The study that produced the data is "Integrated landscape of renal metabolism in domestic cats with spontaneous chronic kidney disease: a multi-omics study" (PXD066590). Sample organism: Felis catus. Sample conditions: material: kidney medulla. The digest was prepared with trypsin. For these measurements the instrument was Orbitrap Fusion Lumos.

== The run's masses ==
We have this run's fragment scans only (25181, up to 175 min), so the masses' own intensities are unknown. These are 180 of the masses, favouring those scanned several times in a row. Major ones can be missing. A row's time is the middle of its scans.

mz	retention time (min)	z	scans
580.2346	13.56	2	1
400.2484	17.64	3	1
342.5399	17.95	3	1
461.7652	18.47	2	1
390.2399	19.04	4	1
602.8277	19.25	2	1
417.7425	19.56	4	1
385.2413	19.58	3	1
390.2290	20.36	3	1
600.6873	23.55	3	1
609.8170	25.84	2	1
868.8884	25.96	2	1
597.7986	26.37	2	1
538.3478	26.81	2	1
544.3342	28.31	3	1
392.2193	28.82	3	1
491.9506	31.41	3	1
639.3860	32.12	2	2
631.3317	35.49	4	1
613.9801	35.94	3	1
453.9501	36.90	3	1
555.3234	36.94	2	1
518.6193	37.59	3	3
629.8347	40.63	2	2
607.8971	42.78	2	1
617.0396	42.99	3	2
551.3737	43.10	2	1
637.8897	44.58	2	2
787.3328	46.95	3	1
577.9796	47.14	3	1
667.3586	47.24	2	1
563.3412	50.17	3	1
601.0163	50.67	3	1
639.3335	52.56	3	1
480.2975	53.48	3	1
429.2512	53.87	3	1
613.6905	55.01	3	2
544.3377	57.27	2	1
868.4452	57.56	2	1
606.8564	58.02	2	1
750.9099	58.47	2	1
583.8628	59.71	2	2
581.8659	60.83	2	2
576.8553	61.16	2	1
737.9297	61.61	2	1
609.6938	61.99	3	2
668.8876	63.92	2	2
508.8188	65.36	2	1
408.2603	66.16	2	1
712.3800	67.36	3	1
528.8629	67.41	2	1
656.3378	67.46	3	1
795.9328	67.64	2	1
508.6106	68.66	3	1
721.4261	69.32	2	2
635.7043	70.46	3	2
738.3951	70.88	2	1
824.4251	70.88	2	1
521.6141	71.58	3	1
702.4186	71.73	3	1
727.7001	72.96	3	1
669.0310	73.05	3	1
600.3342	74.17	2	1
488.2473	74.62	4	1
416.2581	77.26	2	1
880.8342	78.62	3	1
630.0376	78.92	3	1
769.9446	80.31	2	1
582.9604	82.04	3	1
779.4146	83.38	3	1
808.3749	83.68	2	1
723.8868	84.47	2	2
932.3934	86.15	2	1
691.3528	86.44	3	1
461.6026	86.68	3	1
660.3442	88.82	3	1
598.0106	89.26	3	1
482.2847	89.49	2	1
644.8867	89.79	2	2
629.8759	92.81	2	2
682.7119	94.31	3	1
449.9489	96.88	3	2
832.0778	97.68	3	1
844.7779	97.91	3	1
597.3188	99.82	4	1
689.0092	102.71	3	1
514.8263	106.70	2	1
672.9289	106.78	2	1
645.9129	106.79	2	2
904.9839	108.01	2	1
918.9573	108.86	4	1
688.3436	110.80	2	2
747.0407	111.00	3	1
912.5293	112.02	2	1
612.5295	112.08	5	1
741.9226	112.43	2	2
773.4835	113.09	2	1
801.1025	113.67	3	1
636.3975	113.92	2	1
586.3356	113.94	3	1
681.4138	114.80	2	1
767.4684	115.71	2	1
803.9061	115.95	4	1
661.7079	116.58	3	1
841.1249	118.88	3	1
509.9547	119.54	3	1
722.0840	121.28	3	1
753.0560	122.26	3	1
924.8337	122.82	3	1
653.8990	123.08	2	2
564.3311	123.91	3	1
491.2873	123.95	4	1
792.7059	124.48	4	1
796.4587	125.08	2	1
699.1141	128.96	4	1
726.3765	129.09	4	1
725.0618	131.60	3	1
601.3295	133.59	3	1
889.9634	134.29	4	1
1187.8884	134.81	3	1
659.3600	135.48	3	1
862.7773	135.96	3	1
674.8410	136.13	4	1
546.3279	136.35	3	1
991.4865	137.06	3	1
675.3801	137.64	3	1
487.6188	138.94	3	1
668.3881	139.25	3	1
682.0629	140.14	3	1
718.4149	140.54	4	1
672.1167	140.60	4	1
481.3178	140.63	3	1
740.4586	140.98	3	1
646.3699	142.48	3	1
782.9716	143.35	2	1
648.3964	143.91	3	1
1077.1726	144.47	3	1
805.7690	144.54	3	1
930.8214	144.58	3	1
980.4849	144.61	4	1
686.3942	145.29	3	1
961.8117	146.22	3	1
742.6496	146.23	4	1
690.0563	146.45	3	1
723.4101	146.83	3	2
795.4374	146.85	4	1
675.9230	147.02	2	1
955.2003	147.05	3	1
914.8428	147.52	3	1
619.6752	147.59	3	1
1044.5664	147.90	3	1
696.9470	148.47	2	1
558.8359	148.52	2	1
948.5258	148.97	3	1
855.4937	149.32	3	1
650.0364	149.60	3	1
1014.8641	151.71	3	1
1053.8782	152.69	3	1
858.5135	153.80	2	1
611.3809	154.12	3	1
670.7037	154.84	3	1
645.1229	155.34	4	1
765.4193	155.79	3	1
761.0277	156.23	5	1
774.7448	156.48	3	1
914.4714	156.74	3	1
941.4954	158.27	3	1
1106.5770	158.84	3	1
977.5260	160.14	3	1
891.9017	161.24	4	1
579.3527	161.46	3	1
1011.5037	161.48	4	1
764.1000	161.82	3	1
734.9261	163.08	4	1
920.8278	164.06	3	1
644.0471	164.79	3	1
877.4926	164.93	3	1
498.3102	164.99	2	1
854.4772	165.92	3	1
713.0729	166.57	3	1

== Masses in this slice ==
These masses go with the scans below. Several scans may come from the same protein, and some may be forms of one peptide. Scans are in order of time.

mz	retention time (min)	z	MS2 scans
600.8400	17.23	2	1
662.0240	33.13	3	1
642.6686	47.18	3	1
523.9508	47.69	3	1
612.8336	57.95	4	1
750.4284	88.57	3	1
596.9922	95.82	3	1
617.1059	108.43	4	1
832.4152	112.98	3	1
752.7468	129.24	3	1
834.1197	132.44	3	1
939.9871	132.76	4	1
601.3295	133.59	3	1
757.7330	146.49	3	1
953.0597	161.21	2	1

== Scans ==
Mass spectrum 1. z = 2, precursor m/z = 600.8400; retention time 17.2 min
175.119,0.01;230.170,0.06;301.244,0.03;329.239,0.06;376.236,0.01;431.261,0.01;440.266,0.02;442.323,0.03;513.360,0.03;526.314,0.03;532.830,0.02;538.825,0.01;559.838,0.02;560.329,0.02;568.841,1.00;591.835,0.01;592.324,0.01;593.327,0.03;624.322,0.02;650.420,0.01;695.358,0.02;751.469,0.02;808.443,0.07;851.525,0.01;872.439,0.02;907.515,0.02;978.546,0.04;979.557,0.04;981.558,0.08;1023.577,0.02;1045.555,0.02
Match: (tmt)-VIAHTQM(ox)R
Assignment confidence: almost certain
Source protein: Large ribosomal subunit protein uL3 (RPL3, A0ABI7YCV3)
Labelled peaks: y(1) = 175.119 | whole tag = 230.170 | a(1) = 301.244 | b(1) = 329.239 | b(5)(2+) = 376.236 | b(6)-H2O(2+) = 431.261 | b(6)(2+) = 440.266 | b(2) = 442.323 | b(3) = 513.360 | prec-CH4SO(2+) = 568.841 | prec-H2O(2+) = 591.835 | prec-NH3(2+) = 592.324 | y(5)-CH4SO = 624.322 | b(4) = 650.420 | y(6)-CH4SO = 695.358 | b(5) = 751.469 | y(7)-CH4SO = 808.443 | y(7) = 872.439

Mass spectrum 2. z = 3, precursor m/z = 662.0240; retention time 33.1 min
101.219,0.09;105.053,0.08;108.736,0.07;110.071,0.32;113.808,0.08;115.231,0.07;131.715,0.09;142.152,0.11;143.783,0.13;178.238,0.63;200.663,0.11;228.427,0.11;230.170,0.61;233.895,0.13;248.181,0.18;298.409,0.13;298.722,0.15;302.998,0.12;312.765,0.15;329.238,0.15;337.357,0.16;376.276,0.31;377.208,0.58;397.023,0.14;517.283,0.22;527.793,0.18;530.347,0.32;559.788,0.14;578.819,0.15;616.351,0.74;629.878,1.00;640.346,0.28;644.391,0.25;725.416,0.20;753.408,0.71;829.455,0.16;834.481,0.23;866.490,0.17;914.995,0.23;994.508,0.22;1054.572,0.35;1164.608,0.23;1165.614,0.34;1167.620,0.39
Match: (tmt)-GETVHIPTM(ox)ENGPK(tmt)
Assignment confidence: almost certain
Source protein: Branched-chain-amino-acid aminotransferase (BCAT1, A0ABI7XPE7)
Labelled peaks: imm H = 110.071 | whole tag = 230.170 | y(1) = 376.276 | b(5)(2+) = 377.208 | b(3) = 517.283 | y(8)-CH4SO(2+) = 527.793 | y(3) = 530.347 | y(8)(2+) = 559.788 | b(4) = 616.351 | y(4) = 644.391 | a(5) = 725.416 | b(5) = 753.408 | b(6) = 866.490 | y(8)-CH4SO = 1054.572

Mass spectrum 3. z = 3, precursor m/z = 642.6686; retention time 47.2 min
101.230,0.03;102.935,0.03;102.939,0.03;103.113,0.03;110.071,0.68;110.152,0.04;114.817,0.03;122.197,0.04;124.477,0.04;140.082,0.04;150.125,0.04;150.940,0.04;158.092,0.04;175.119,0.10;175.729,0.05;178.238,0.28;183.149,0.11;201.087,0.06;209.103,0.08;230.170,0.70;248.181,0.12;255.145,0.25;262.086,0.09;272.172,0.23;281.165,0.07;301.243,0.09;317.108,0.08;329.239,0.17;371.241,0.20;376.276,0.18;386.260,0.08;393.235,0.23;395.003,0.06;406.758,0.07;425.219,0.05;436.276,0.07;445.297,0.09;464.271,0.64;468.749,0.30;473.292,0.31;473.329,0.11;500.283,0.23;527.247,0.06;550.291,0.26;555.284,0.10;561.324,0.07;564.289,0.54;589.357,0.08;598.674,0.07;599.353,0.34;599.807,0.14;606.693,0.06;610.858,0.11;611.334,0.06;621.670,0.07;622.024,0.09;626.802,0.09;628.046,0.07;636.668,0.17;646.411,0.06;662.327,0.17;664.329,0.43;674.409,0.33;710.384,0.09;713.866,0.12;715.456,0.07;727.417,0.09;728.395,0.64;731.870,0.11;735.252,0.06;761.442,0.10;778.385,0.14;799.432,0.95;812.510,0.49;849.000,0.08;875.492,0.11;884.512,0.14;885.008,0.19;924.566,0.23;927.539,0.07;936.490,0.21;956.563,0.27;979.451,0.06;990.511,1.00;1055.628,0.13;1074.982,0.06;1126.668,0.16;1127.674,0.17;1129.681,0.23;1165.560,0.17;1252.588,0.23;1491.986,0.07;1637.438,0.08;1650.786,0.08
Match: (tmt)-YAPISGGDHAEVEVPR
Assignment confidence: almost certain
Source protein: Tenascin C (TNC, A0ABI7X4E5)
Labelled peaks: imm H = 110.071 | y(1)-NH3 = 158.092 | y(1) = 175.119 | internal AE = 201.087 | internal HA = 209.103 | whole tag = 230.170 | y(2)-NH3 = 255.145 | y(2) = 272.172 | internal SGGD = 317.108 | y(3) = 371.241 | b(1) = 393.235 | a(2) = 436.276 | b(2) = 464.271 | y(8)(2+) = 468.749 | y(4) = 500.283 | internal PISGGD = 527.247 | b(9)-H2O(2+) = 555.284 | b(3) = 561.324 | b(9)(2+) = 564.289 | y(5) = 599.353 | b(10)(2+) = 599.807 | y(12)(2+) = 626.802 | prec-H2O(3+) = 636.668 | a(4) = 646.411 | b(11)(2+) = 664.329 | b(4) = 674.409 | y(6)-H2O = 710.384 | b(12)(2+) = 713.866 | y(6) = 728.395 | y(14)(2+) = 731.870 | b(5) = 761.442 | b(13)(2+) = 778.385 | y(7) = 799.432 | y(8) = 936.490 | b(8) = 990.511 | y(11) = 1165.560 | y(12) = 1252.588

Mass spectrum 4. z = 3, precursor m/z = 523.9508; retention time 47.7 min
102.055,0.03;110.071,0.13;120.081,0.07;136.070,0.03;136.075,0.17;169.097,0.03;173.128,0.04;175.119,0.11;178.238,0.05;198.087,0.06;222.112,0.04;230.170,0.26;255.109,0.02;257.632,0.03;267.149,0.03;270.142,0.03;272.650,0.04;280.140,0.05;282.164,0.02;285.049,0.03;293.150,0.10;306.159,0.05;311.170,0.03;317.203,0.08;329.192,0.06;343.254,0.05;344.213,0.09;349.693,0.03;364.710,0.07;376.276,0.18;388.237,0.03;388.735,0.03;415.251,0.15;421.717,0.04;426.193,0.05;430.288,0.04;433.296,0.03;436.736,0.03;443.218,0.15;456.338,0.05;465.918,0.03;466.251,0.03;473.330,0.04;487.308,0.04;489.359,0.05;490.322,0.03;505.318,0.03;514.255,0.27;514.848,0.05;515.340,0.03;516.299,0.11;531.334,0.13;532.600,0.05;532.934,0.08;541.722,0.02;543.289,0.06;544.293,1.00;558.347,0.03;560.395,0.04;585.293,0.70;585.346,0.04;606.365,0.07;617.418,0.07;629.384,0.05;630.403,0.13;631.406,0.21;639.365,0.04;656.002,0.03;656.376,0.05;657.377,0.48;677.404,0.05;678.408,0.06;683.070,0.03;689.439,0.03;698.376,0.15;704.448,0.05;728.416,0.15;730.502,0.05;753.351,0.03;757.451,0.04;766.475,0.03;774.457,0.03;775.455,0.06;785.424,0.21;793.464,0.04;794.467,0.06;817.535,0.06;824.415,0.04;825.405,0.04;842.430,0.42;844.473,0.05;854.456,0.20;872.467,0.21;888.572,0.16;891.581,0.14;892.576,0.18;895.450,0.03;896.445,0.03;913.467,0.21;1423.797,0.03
Match: (tmt)-NAEIAGSIAAHMR
Assignment confidence: almost certain
Source protein: Thioredoxin domain-containing protein (SCO1, A0ABI8AB32)
Labelled peaks: imm E = 102.055 | imm H = 110.071 | y(1) = 175.119 | y(3)(2+) = 222.112 | whole tag = 230.170 | y(4)(2+) = 257.632 | internal AAH = 280.140 | y(5)(2+) = 293.150 | y(2) = 306.159 | b(1) = 344.213 | y(6)(2+) = 349.693 | b(2) = 415.251 | y(8)(2+) = 421.717 | y(3)-NH3 = 426.193 | y(3) = 443.218 | y(4) = 514.255 | a(3) = 516.299 | b(3) = 544.293 | y(5) = 585.293 | a(4) = 629.384 | b(4)-H2O = 639.365 | b(4) = 657.377 | y(6) = 698.376 | b(5) = 728.416 | prec(2+) = 785.424 | y(8)-H2O = 824.415 | y(8)-NH3 = 825.405 | y(8) = 842.430 | a(7) = 844.473 | b(7)-H2O = 854.456 | b(7) = 872.467 | y(9)-H2O = 895.450 | y(9)-NH3 = 896.445 | y(9) = 913.467

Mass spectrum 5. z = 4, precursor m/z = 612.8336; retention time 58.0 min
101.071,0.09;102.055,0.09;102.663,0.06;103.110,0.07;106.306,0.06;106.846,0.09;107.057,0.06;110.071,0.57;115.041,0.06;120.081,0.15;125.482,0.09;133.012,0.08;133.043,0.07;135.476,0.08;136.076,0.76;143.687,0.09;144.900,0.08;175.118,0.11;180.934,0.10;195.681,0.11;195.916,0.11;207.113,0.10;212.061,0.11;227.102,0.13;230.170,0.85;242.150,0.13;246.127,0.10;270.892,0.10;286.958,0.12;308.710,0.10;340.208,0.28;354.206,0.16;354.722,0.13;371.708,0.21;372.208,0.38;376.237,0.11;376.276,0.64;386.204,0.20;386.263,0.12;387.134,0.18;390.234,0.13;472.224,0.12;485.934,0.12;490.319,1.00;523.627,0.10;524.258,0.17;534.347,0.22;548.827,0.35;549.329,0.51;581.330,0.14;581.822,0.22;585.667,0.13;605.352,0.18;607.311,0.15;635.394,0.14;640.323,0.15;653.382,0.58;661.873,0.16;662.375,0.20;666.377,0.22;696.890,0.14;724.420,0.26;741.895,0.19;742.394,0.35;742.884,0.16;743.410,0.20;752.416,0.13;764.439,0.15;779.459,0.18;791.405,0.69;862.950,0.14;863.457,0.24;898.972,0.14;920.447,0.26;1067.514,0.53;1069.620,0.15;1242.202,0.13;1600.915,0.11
Match: LQFHNVK(tmt)PEC(cam)LEAYNK(tmt)
Assignment confidence: almost certain
Source protein: NIPSNAP domain-containing protein (NIPSNAP2, A0ABI7XNY6)
Labelled peaks: imm Q = 101.071 | imm E = 102.055 | imm H = 110.071 | imm F = 120.081 | imm C(cam) = 133.043 | imm Y = 136.076 | whole tag = 230.170 | b(2) = 242.150 | y(1) = 376.276 | internal PEC(cam) = 387.134 | y(2) = 490.319 | b(7)(2+) = 548.827 | b(5) = 640.323 | y(3) = 653.382 | b(9)(2+) = 661.873 | b(9)(2+) M+1 = 662.375 | y(4) = 724.420 | b(10)(2+) = 741.895 | b(12)(2+) = 862.950 | b(12)(2+) M+1 = 863.457

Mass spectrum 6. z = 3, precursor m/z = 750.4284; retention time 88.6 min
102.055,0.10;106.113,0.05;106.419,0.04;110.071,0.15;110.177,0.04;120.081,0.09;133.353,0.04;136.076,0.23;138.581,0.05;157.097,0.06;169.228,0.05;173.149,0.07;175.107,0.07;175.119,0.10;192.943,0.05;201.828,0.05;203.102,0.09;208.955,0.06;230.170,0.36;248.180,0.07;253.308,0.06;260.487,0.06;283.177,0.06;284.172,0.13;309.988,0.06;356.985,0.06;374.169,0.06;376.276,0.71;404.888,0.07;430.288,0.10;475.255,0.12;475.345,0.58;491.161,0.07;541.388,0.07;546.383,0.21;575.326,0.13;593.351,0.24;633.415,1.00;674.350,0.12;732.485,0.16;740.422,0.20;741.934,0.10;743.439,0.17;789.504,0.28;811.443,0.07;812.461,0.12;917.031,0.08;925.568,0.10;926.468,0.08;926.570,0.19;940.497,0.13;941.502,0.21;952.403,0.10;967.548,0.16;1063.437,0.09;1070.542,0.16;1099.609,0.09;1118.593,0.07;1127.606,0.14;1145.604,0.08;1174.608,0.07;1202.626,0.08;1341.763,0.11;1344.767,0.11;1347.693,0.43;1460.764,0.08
Match: TTLTGLRPGTEYGIGVSAVK(tmt)
Assignment confidence: almost certain
Source protein: Tenascin C (TNC, A0ABI7X4E5)
Labelled peaks: imm E = 102.055 | imm Y = 136.076 | internal GV = 157.097 | a(2) = 175.107 | b(2) = 203.102 | whole tag = 230.170 | y(1) = 376.276 | y(2) = 475.345 | y(3) = 546.383 | y(4) = 633.415 | b(13)(2+) = 674.350 | y(5) = 732.485 | b(7) = 743.439 | y(6) = 789.504 | y(16)(2+) = 917.031 | y(17)(2+) = 967.548 | a(11) = 1099.609 | b(11) = 1127.606 | b(13) = 1347.693 | b(14) = 1460.764

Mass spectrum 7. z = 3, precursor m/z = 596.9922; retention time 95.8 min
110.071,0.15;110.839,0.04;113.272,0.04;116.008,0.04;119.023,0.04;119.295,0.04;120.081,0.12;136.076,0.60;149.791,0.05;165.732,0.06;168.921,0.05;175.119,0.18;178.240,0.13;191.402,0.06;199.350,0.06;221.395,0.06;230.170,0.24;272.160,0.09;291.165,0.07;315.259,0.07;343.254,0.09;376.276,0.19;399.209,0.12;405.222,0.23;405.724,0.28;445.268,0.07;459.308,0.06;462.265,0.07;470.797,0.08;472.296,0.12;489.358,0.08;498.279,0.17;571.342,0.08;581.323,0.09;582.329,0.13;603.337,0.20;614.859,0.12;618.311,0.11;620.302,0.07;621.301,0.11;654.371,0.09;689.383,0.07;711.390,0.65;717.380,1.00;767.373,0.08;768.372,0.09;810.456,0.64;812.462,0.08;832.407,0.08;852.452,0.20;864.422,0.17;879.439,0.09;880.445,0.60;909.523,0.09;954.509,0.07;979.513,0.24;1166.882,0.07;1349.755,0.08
Match: (tmt)-LEMNYVVGGVVSHR
Assignment confidence: almost certain
Source protein: Fibulin-1 (FBLN1, A0ABI7Y0U6)
Labelled peaks: imm H = 110.071 | imm Y = 136.076 | y(1) = 175.119 | whole tag = 230.170 | a(1) = 315.259 | b(1) = 343.254 | y(3) = 399.209 | b(2) = 472.296 | y(4) = 498.279 | b(3) = 603.337 | y(6) = 654.371 | a(4) = 689.383 | y(7) = 711.390 | b(4) = 717.380 | y(8) = 810.456 | a(5) = 852.452 | b(5) = 880.445 | y(9) = 909.523 | b(6) = 979.513

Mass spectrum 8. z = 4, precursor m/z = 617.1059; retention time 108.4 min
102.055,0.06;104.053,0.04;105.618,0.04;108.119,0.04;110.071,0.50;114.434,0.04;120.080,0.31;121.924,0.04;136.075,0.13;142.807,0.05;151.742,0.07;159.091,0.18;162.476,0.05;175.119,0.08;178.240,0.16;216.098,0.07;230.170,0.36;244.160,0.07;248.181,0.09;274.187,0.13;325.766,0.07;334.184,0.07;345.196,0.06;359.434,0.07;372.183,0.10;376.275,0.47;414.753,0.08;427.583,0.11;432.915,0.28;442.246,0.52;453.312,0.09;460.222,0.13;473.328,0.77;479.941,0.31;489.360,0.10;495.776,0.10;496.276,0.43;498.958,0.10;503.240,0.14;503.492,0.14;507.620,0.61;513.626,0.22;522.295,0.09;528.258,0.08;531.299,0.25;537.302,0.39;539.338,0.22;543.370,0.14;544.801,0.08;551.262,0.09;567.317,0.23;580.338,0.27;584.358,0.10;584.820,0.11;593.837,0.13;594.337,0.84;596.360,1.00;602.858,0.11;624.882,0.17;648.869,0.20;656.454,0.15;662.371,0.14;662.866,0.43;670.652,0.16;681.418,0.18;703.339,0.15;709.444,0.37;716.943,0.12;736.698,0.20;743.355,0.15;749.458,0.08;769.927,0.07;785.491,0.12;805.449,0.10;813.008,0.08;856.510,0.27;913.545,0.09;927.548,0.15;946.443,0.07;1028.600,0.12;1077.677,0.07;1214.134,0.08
Match: (tmt)-DDSSK(tmt)PVHLTAFLGYK(tmt)
Assignment confidence: almost certain
Source protein: Large ribosomal subunit protein uL3 (RPL3, A0ABI7YCV3)
Labelled peaks: imm H = 110.071 | imm F = 120.080 | imm Y = 136.075 | whole tag = 230.170 | b(1) = 345.196 | y(1) = 376.275 | b(8)(3+) = 442.246 | b(2) = 460.222 | b(9)(3+) = 479.941 | b(5)(2+) = 496.276 | b(10)(3+) = 513.626 | b(11)(3+) = 537.302 | y(2) = 539.338 | b(6)(2+) = 544.801 | b(7)(2+) = 594.337 | y(3) = 596.360 | b(8)(2+) = 662.866 | y(4) = 709.444 | b(10)(2+) = 769.927 | b(11)(2+) = 805.449 | y(5) = 856.510 | y(6) = 927.548 | y(7) = 1028.600

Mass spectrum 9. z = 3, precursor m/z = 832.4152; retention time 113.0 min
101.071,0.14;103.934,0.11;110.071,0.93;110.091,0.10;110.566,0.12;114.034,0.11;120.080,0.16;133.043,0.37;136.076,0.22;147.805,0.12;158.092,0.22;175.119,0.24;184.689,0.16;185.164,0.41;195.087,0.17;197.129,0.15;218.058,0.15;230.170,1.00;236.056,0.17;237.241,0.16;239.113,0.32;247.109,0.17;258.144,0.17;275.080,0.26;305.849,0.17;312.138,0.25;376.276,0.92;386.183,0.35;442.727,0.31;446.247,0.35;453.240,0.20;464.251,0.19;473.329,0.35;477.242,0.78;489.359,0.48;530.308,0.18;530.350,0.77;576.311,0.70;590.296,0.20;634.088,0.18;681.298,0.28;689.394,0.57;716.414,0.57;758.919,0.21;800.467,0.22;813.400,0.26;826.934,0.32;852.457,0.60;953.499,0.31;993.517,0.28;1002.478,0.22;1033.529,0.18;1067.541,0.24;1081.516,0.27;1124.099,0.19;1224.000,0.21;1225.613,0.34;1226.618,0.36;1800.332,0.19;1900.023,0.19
Match: THFFLNAGNLC(cam)NLNYGEGPK(tmt)
Assignment confidence: highly likely
Source protein: POTRA domain-containing protein (SAMM50, A0ABI7YF38)
Labelled peaks: imm H = 110.071 | imm F = 120.080 | imm C(cam) = 133.043 | imm Y = 136.076 | whole tag = 230.170 | b(2) = 239.113 | y(1) = 376.276 | b(3) = 386.183 | y(2) = 473.329 | y(3) = 530.350 | y(5) = 716.414 | b(7)-H2O = 813.400 | y(7) = 993.517 | b(9) = 1002.478

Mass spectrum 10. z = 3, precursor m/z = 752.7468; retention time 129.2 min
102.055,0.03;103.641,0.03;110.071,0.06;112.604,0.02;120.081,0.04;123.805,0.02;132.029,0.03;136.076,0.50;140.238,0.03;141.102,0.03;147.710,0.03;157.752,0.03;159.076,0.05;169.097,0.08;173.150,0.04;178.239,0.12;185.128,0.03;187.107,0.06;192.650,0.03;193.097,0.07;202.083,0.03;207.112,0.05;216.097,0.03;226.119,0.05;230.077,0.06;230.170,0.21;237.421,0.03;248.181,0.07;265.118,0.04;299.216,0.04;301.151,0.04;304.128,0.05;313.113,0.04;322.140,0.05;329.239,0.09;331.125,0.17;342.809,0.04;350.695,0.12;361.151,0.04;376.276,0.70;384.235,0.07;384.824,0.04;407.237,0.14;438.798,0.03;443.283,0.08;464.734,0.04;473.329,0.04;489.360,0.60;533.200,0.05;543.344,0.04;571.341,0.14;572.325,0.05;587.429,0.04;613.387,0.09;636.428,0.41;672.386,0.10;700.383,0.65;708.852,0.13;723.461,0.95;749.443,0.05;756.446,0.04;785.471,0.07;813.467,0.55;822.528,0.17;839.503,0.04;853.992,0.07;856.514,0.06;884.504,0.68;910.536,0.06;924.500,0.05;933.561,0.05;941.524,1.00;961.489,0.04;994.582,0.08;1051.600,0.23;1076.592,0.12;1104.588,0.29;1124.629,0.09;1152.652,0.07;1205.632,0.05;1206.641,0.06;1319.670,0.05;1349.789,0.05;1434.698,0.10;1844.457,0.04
Match: (tmt)-VNQELAGYTGGDVSFIK(tmt)
Assignment confidence: almost certain
Source protein: POTRA domain-containing protein (SAMM50, A0ABI7YF38)
Labelled peaks: imm E = 102.055 | imm F = 120.081 | imm Y = 136.076 | internal TG = 159.076 | internal VS-H2O = 169.097 | internal LA = 185.128 | internal VS = 187.107 | internal TGG = 216.097 | internal GGD = 230.077 | whole tag = 230.170 | internal YT = 265.118 | internal GYT-H2O = 304.128 | internal GYT = 322.140 | b(1) = 329.239 | internal TGGD = 331.125 | y(1) = 376.276 | b(2) = 443.283 | y(2) = 489.360 | a(3) = 543.344 | b(3) = 571.341 | y(3) = 636.428 | a(4) = 672.386 | b(4) = 700.383 | y(4) = 723.461 | a(5) = 785.471 | b(5) = 813.467 | y(5) = 822.528 | a(6) = 856.514 | b(6) = 884.504 | b(7)-NH3 = 924.500 | b(7) = 941.524 | y(7) = 994.582 | y(8) = 1051.600 | a(8) = 1076.592 | b(8) = 1104.588 | y(9) = 1152.652 | b(9) = 1205.632 | b(9) M+1 = 1206.641 | b(11) = 1319.670 | b(12) = 1434.698

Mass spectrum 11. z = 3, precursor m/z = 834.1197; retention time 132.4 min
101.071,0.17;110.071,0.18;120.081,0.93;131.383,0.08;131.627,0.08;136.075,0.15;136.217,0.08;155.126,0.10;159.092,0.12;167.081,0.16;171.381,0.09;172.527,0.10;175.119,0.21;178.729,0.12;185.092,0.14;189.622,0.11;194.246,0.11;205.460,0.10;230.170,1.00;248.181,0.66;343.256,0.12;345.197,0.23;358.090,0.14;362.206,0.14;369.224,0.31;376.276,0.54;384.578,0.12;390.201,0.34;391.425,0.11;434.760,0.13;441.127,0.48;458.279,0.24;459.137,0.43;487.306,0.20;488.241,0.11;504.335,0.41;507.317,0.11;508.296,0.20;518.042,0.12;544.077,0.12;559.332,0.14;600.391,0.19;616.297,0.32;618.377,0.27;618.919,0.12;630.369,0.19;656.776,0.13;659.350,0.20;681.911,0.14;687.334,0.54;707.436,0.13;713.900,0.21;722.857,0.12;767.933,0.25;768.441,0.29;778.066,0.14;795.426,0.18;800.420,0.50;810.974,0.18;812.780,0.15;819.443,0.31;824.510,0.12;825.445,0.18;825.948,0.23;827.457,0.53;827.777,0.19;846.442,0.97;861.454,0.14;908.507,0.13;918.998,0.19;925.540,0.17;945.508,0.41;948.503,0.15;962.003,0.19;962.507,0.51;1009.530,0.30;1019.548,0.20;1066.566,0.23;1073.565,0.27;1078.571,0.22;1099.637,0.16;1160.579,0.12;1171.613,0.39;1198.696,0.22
Match: (tmt)-DLTATDVQSETALLTWRPPR as its M+1 isotope
Assignment confidence: almost certain
Source protein: Tenascin C (TNC, A0ABI7X4E5)
Labelled peaks: imm Q = 101.071 | imm W = 159.092 | y(1) = 175.119 | whole tag = 230.170 | b(1) = 345.197 | y(3) = 369.224 | b(2) = 458.279 | y(4)-H2O = 507.317 | y(4)-NH3 = 508.296 | b(3) = 559.332 | b(4) = 630.369 | y(12)(2+) = 713.900 | y(6)-NH3 = 795.426 | y(14)(2+) = 827.457 | prec-H2O(3+) = 827.777 | b(6) = 846.442 | y(7)-NH3 = 908.507 | y(7) = 925.540 | b(7) = 945.508 | y(17)-H2O(2+) = 962.003 | y(17)-NH3(2+) = 962.507 | b(8) = 1073.565

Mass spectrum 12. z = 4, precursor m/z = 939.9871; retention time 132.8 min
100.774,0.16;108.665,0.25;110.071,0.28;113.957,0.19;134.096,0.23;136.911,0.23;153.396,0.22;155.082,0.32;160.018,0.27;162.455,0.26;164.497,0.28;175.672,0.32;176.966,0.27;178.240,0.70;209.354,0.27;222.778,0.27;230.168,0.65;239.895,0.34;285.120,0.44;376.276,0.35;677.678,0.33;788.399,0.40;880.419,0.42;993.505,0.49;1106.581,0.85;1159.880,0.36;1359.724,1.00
Match: no reliable match

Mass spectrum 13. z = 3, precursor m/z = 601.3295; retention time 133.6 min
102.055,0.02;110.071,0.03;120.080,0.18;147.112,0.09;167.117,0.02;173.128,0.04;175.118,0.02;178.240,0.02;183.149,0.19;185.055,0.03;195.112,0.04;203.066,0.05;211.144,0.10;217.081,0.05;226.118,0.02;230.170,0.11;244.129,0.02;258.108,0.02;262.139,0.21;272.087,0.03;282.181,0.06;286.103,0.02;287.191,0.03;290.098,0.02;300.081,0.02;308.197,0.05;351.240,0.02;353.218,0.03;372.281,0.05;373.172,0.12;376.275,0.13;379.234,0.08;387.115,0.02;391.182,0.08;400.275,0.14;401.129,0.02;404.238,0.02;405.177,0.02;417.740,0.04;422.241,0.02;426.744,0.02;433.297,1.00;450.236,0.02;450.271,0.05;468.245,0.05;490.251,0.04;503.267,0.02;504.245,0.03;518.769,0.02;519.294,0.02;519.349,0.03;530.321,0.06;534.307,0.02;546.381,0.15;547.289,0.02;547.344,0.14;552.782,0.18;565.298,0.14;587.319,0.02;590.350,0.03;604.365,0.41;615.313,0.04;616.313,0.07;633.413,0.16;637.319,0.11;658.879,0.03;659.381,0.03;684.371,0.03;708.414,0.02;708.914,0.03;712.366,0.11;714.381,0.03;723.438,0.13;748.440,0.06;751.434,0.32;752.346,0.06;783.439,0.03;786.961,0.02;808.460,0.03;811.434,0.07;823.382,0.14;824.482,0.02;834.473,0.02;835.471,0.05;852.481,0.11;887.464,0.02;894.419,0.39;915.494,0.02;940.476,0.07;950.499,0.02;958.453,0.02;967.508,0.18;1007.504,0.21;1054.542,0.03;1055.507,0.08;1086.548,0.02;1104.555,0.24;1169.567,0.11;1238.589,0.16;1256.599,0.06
Match: (tmt)-GIFGFTDSDSIGK(tmt)
Assignment confidence: almost certain
Source protein: Tryptophan--tRNA ligase, cytoplasmic (WARS1, A0ABI7XNA1)
Labelled peaks: imm F = 120.080 | internal DS-H2O = 185.055 | internal DS = 203.066 | internal TD = 217.081 | whole tag = 230.170 | internal SDS-H2O = 272.087 | b(1) = 287.191 | internal SDS = 290.098 | a(2) = 372.281 | internal DSIG = 373.172 | y(1) = 376.275 | b(2) = 400.275 | y(2) = 433.297 | a(3) = 519.349 | y(3) = 546.381 | b(3) = 547.344 | b(4) = 604.365 | y(4) = 633.413 | a(5) = 723.438 | y(5) = 748.440 | b(5) = 751.434 | a(6) = 824.482 | b(6)-H2O = 834.473 | y(6) = 835.471 | b(6) = 852.481 | y(7) = 950.499 | b(7) = 967.508 | b(8) = 1054.542 | b(9) = 1169.567 | b(10)-H2O = 1238.589 | b(10) = 1256.599

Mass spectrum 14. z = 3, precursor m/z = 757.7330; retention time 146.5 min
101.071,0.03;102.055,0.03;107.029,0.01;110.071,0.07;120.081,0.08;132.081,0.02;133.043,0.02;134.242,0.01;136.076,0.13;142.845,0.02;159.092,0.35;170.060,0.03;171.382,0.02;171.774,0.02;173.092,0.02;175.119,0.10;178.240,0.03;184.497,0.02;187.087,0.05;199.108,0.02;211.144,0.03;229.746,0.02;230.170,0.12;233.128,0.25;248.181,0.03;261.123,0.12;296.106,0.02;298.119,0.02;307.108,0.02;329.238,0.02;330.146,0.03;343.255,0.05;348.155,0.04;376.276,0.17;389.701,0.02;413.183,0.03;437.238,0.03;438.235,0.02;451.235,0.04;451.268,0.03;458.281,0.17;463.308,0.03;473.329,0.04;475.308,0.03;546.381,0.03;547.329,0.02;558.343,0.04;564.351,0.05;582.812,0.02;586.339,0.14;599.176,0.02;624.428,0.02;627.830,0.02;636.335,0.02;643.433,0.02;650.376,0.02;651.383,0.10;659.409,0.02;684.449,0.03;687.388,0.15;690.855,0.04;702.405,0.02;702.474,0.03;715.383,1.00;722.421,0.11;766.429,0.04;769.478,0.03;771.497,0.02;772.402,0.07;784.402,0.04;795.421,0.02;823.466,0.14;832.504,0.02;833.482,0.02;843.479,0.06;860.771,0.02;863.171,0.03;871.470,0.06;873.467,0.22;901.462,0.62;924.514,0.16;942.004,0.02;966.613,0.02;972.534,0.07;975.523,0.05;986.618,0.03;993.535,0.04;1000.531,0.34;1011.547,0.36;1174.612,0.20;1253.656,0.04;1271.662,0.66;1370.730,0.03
Match: (tmt)-LDQEWVPYSTTASLYIR
Assignment confidence: almost certain
Source protein: Branched-chain-amino-acid aminotransferase (BCAT1, A0ABI7XPE7)
Labelled peaks: imm Q = 101.071 | imm E = 102.055 | imm Y = 136.076 | imm W = 159.092 | internal TA = 173.092 | y(1) = 175.119 | whole tag = 230.170 | internal PY-CO = 233.128 | internal PY = 261.123 | internal PYS-H2O = 330.146 | b(1) = 343.255 | internal PYS = 348.155 | y(3) = 451.268 | b(2) = 458.281 | y(4)-NH3 = 547.329 | a(3) = 558.343 | y(4) = 564.351 | b(3) = 586.339 | y(11)(2+) = 636.335 | y(5) = 651.383 | a(4) = 687.388 | b(4) = 715.383 | y(6) = 722.421 | y(7) = 823.466 | a(5) = 873.467 | b(5) = 901.462 | y(8) = 924.514 | a(6) = 972.534 | y(9)-H2O = 993.535 | b(6) = 1000.531 | y(9) = 1011.547 | y(10) = 1174.612 | y(11)-H2O = 1253.656 | y(11) = 1271.662 | y(12) = 1370.730

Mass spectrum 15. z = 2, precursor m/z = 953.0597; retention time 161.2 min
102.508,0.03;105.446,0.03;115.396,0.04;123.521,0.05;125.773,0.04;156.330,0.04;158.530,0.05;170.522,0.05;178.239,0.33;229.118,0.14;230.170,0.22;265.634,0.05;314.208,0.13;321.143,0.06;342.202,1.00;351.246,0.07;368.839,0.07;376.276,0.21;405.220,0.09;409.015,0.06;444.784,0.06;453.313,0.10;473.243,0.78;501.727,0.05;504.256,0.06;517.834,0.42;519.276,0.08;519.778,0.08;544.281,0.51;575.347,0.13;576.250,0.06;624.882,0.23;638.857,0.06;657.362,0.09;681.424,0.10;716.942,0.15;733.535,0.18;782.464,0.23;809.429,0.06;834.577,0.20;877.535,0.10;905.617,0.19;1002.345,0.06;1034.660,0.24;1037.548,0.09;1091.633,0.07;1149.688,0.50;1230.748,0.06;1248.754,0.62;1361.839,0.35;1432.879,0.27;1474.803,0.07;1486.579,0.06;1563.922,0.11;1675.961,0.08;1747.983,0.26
Match: unidentified

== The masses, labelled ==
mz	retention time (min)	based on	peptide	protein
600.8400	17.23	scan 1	(tmt)-VIAHTQM(ox)R	RPL3
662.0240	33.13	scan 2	(tmt)-GETVHIPTM(ox)ENGPK(tmt)	BCAT1
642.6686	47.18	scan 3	(tmt)-YAPISGGDHAEVEVPR	TNC
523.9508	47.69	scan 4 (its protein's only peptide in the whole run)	(tmt)-NAEIAGSIAAHMR	SCO1 (rests on one peptide)
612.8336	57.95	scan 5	LQFHNVK(tmt)PEC(cam)LEAYNK(tmt)	NIPSNAP2
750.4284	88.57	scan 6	TTLTGLRPGTEYGIGVSAVK(tmt)	TNC
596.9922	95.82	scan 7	(tmt)-LEMNYVVGGVVSHR	FBLN1
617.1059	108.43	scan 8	(tmt)-DDSSK(tmt)PVHLTAFLGYK(tmt)	RPL3
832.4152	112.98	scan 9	THFFLNAGNLC(cam)NLNYGEGPK(tmt)	SAMM50
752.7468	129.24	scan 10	(tmt)-VNQELAGYTGGDVSFIK(tmt)	SAMM50
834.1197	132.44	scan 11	(tmt)-DLTATDVQSETALLTWRPPR as its M+1 isotope	TNC
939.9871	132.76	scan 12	unknown	-
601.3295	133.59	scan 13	(tmt)-GIFGFTDSDSIGK(tmt)	WARS1
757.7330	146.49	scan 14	(tmt)-LDQEWVPYSTTASLYIR	BCAT1
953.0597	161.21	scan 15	unknown	-

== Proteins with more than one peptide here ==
- Scans 1 and 8: 2 peptides of Large ribosomal subunit protein uL3 (RPL3, A0ABI7YCV3). These scans cover residues 52-67 and 179-186 of its 420 residues.
- Scans 2 and 14: 2 peptides of Branched-chain-amino-acid aminotransferase (BCAT1, A0ABI7XPE7). These scans cover residues 218-234 and 418-431 of its 457 residues.
- Scans 3, 6 and 11: 3 peptides of Tenascin C (TNC, A0ABI7X4E5). These scans cover residues 927-942, 950-969 and 1983-2002 of its 2292 residues.
- Scans 9 and 10: 2 peptides of POTRA domain-containing protein (SAMM50, A0ABI7YF38). These scans cover residues 281-297 and 393-412 of its 469 residues.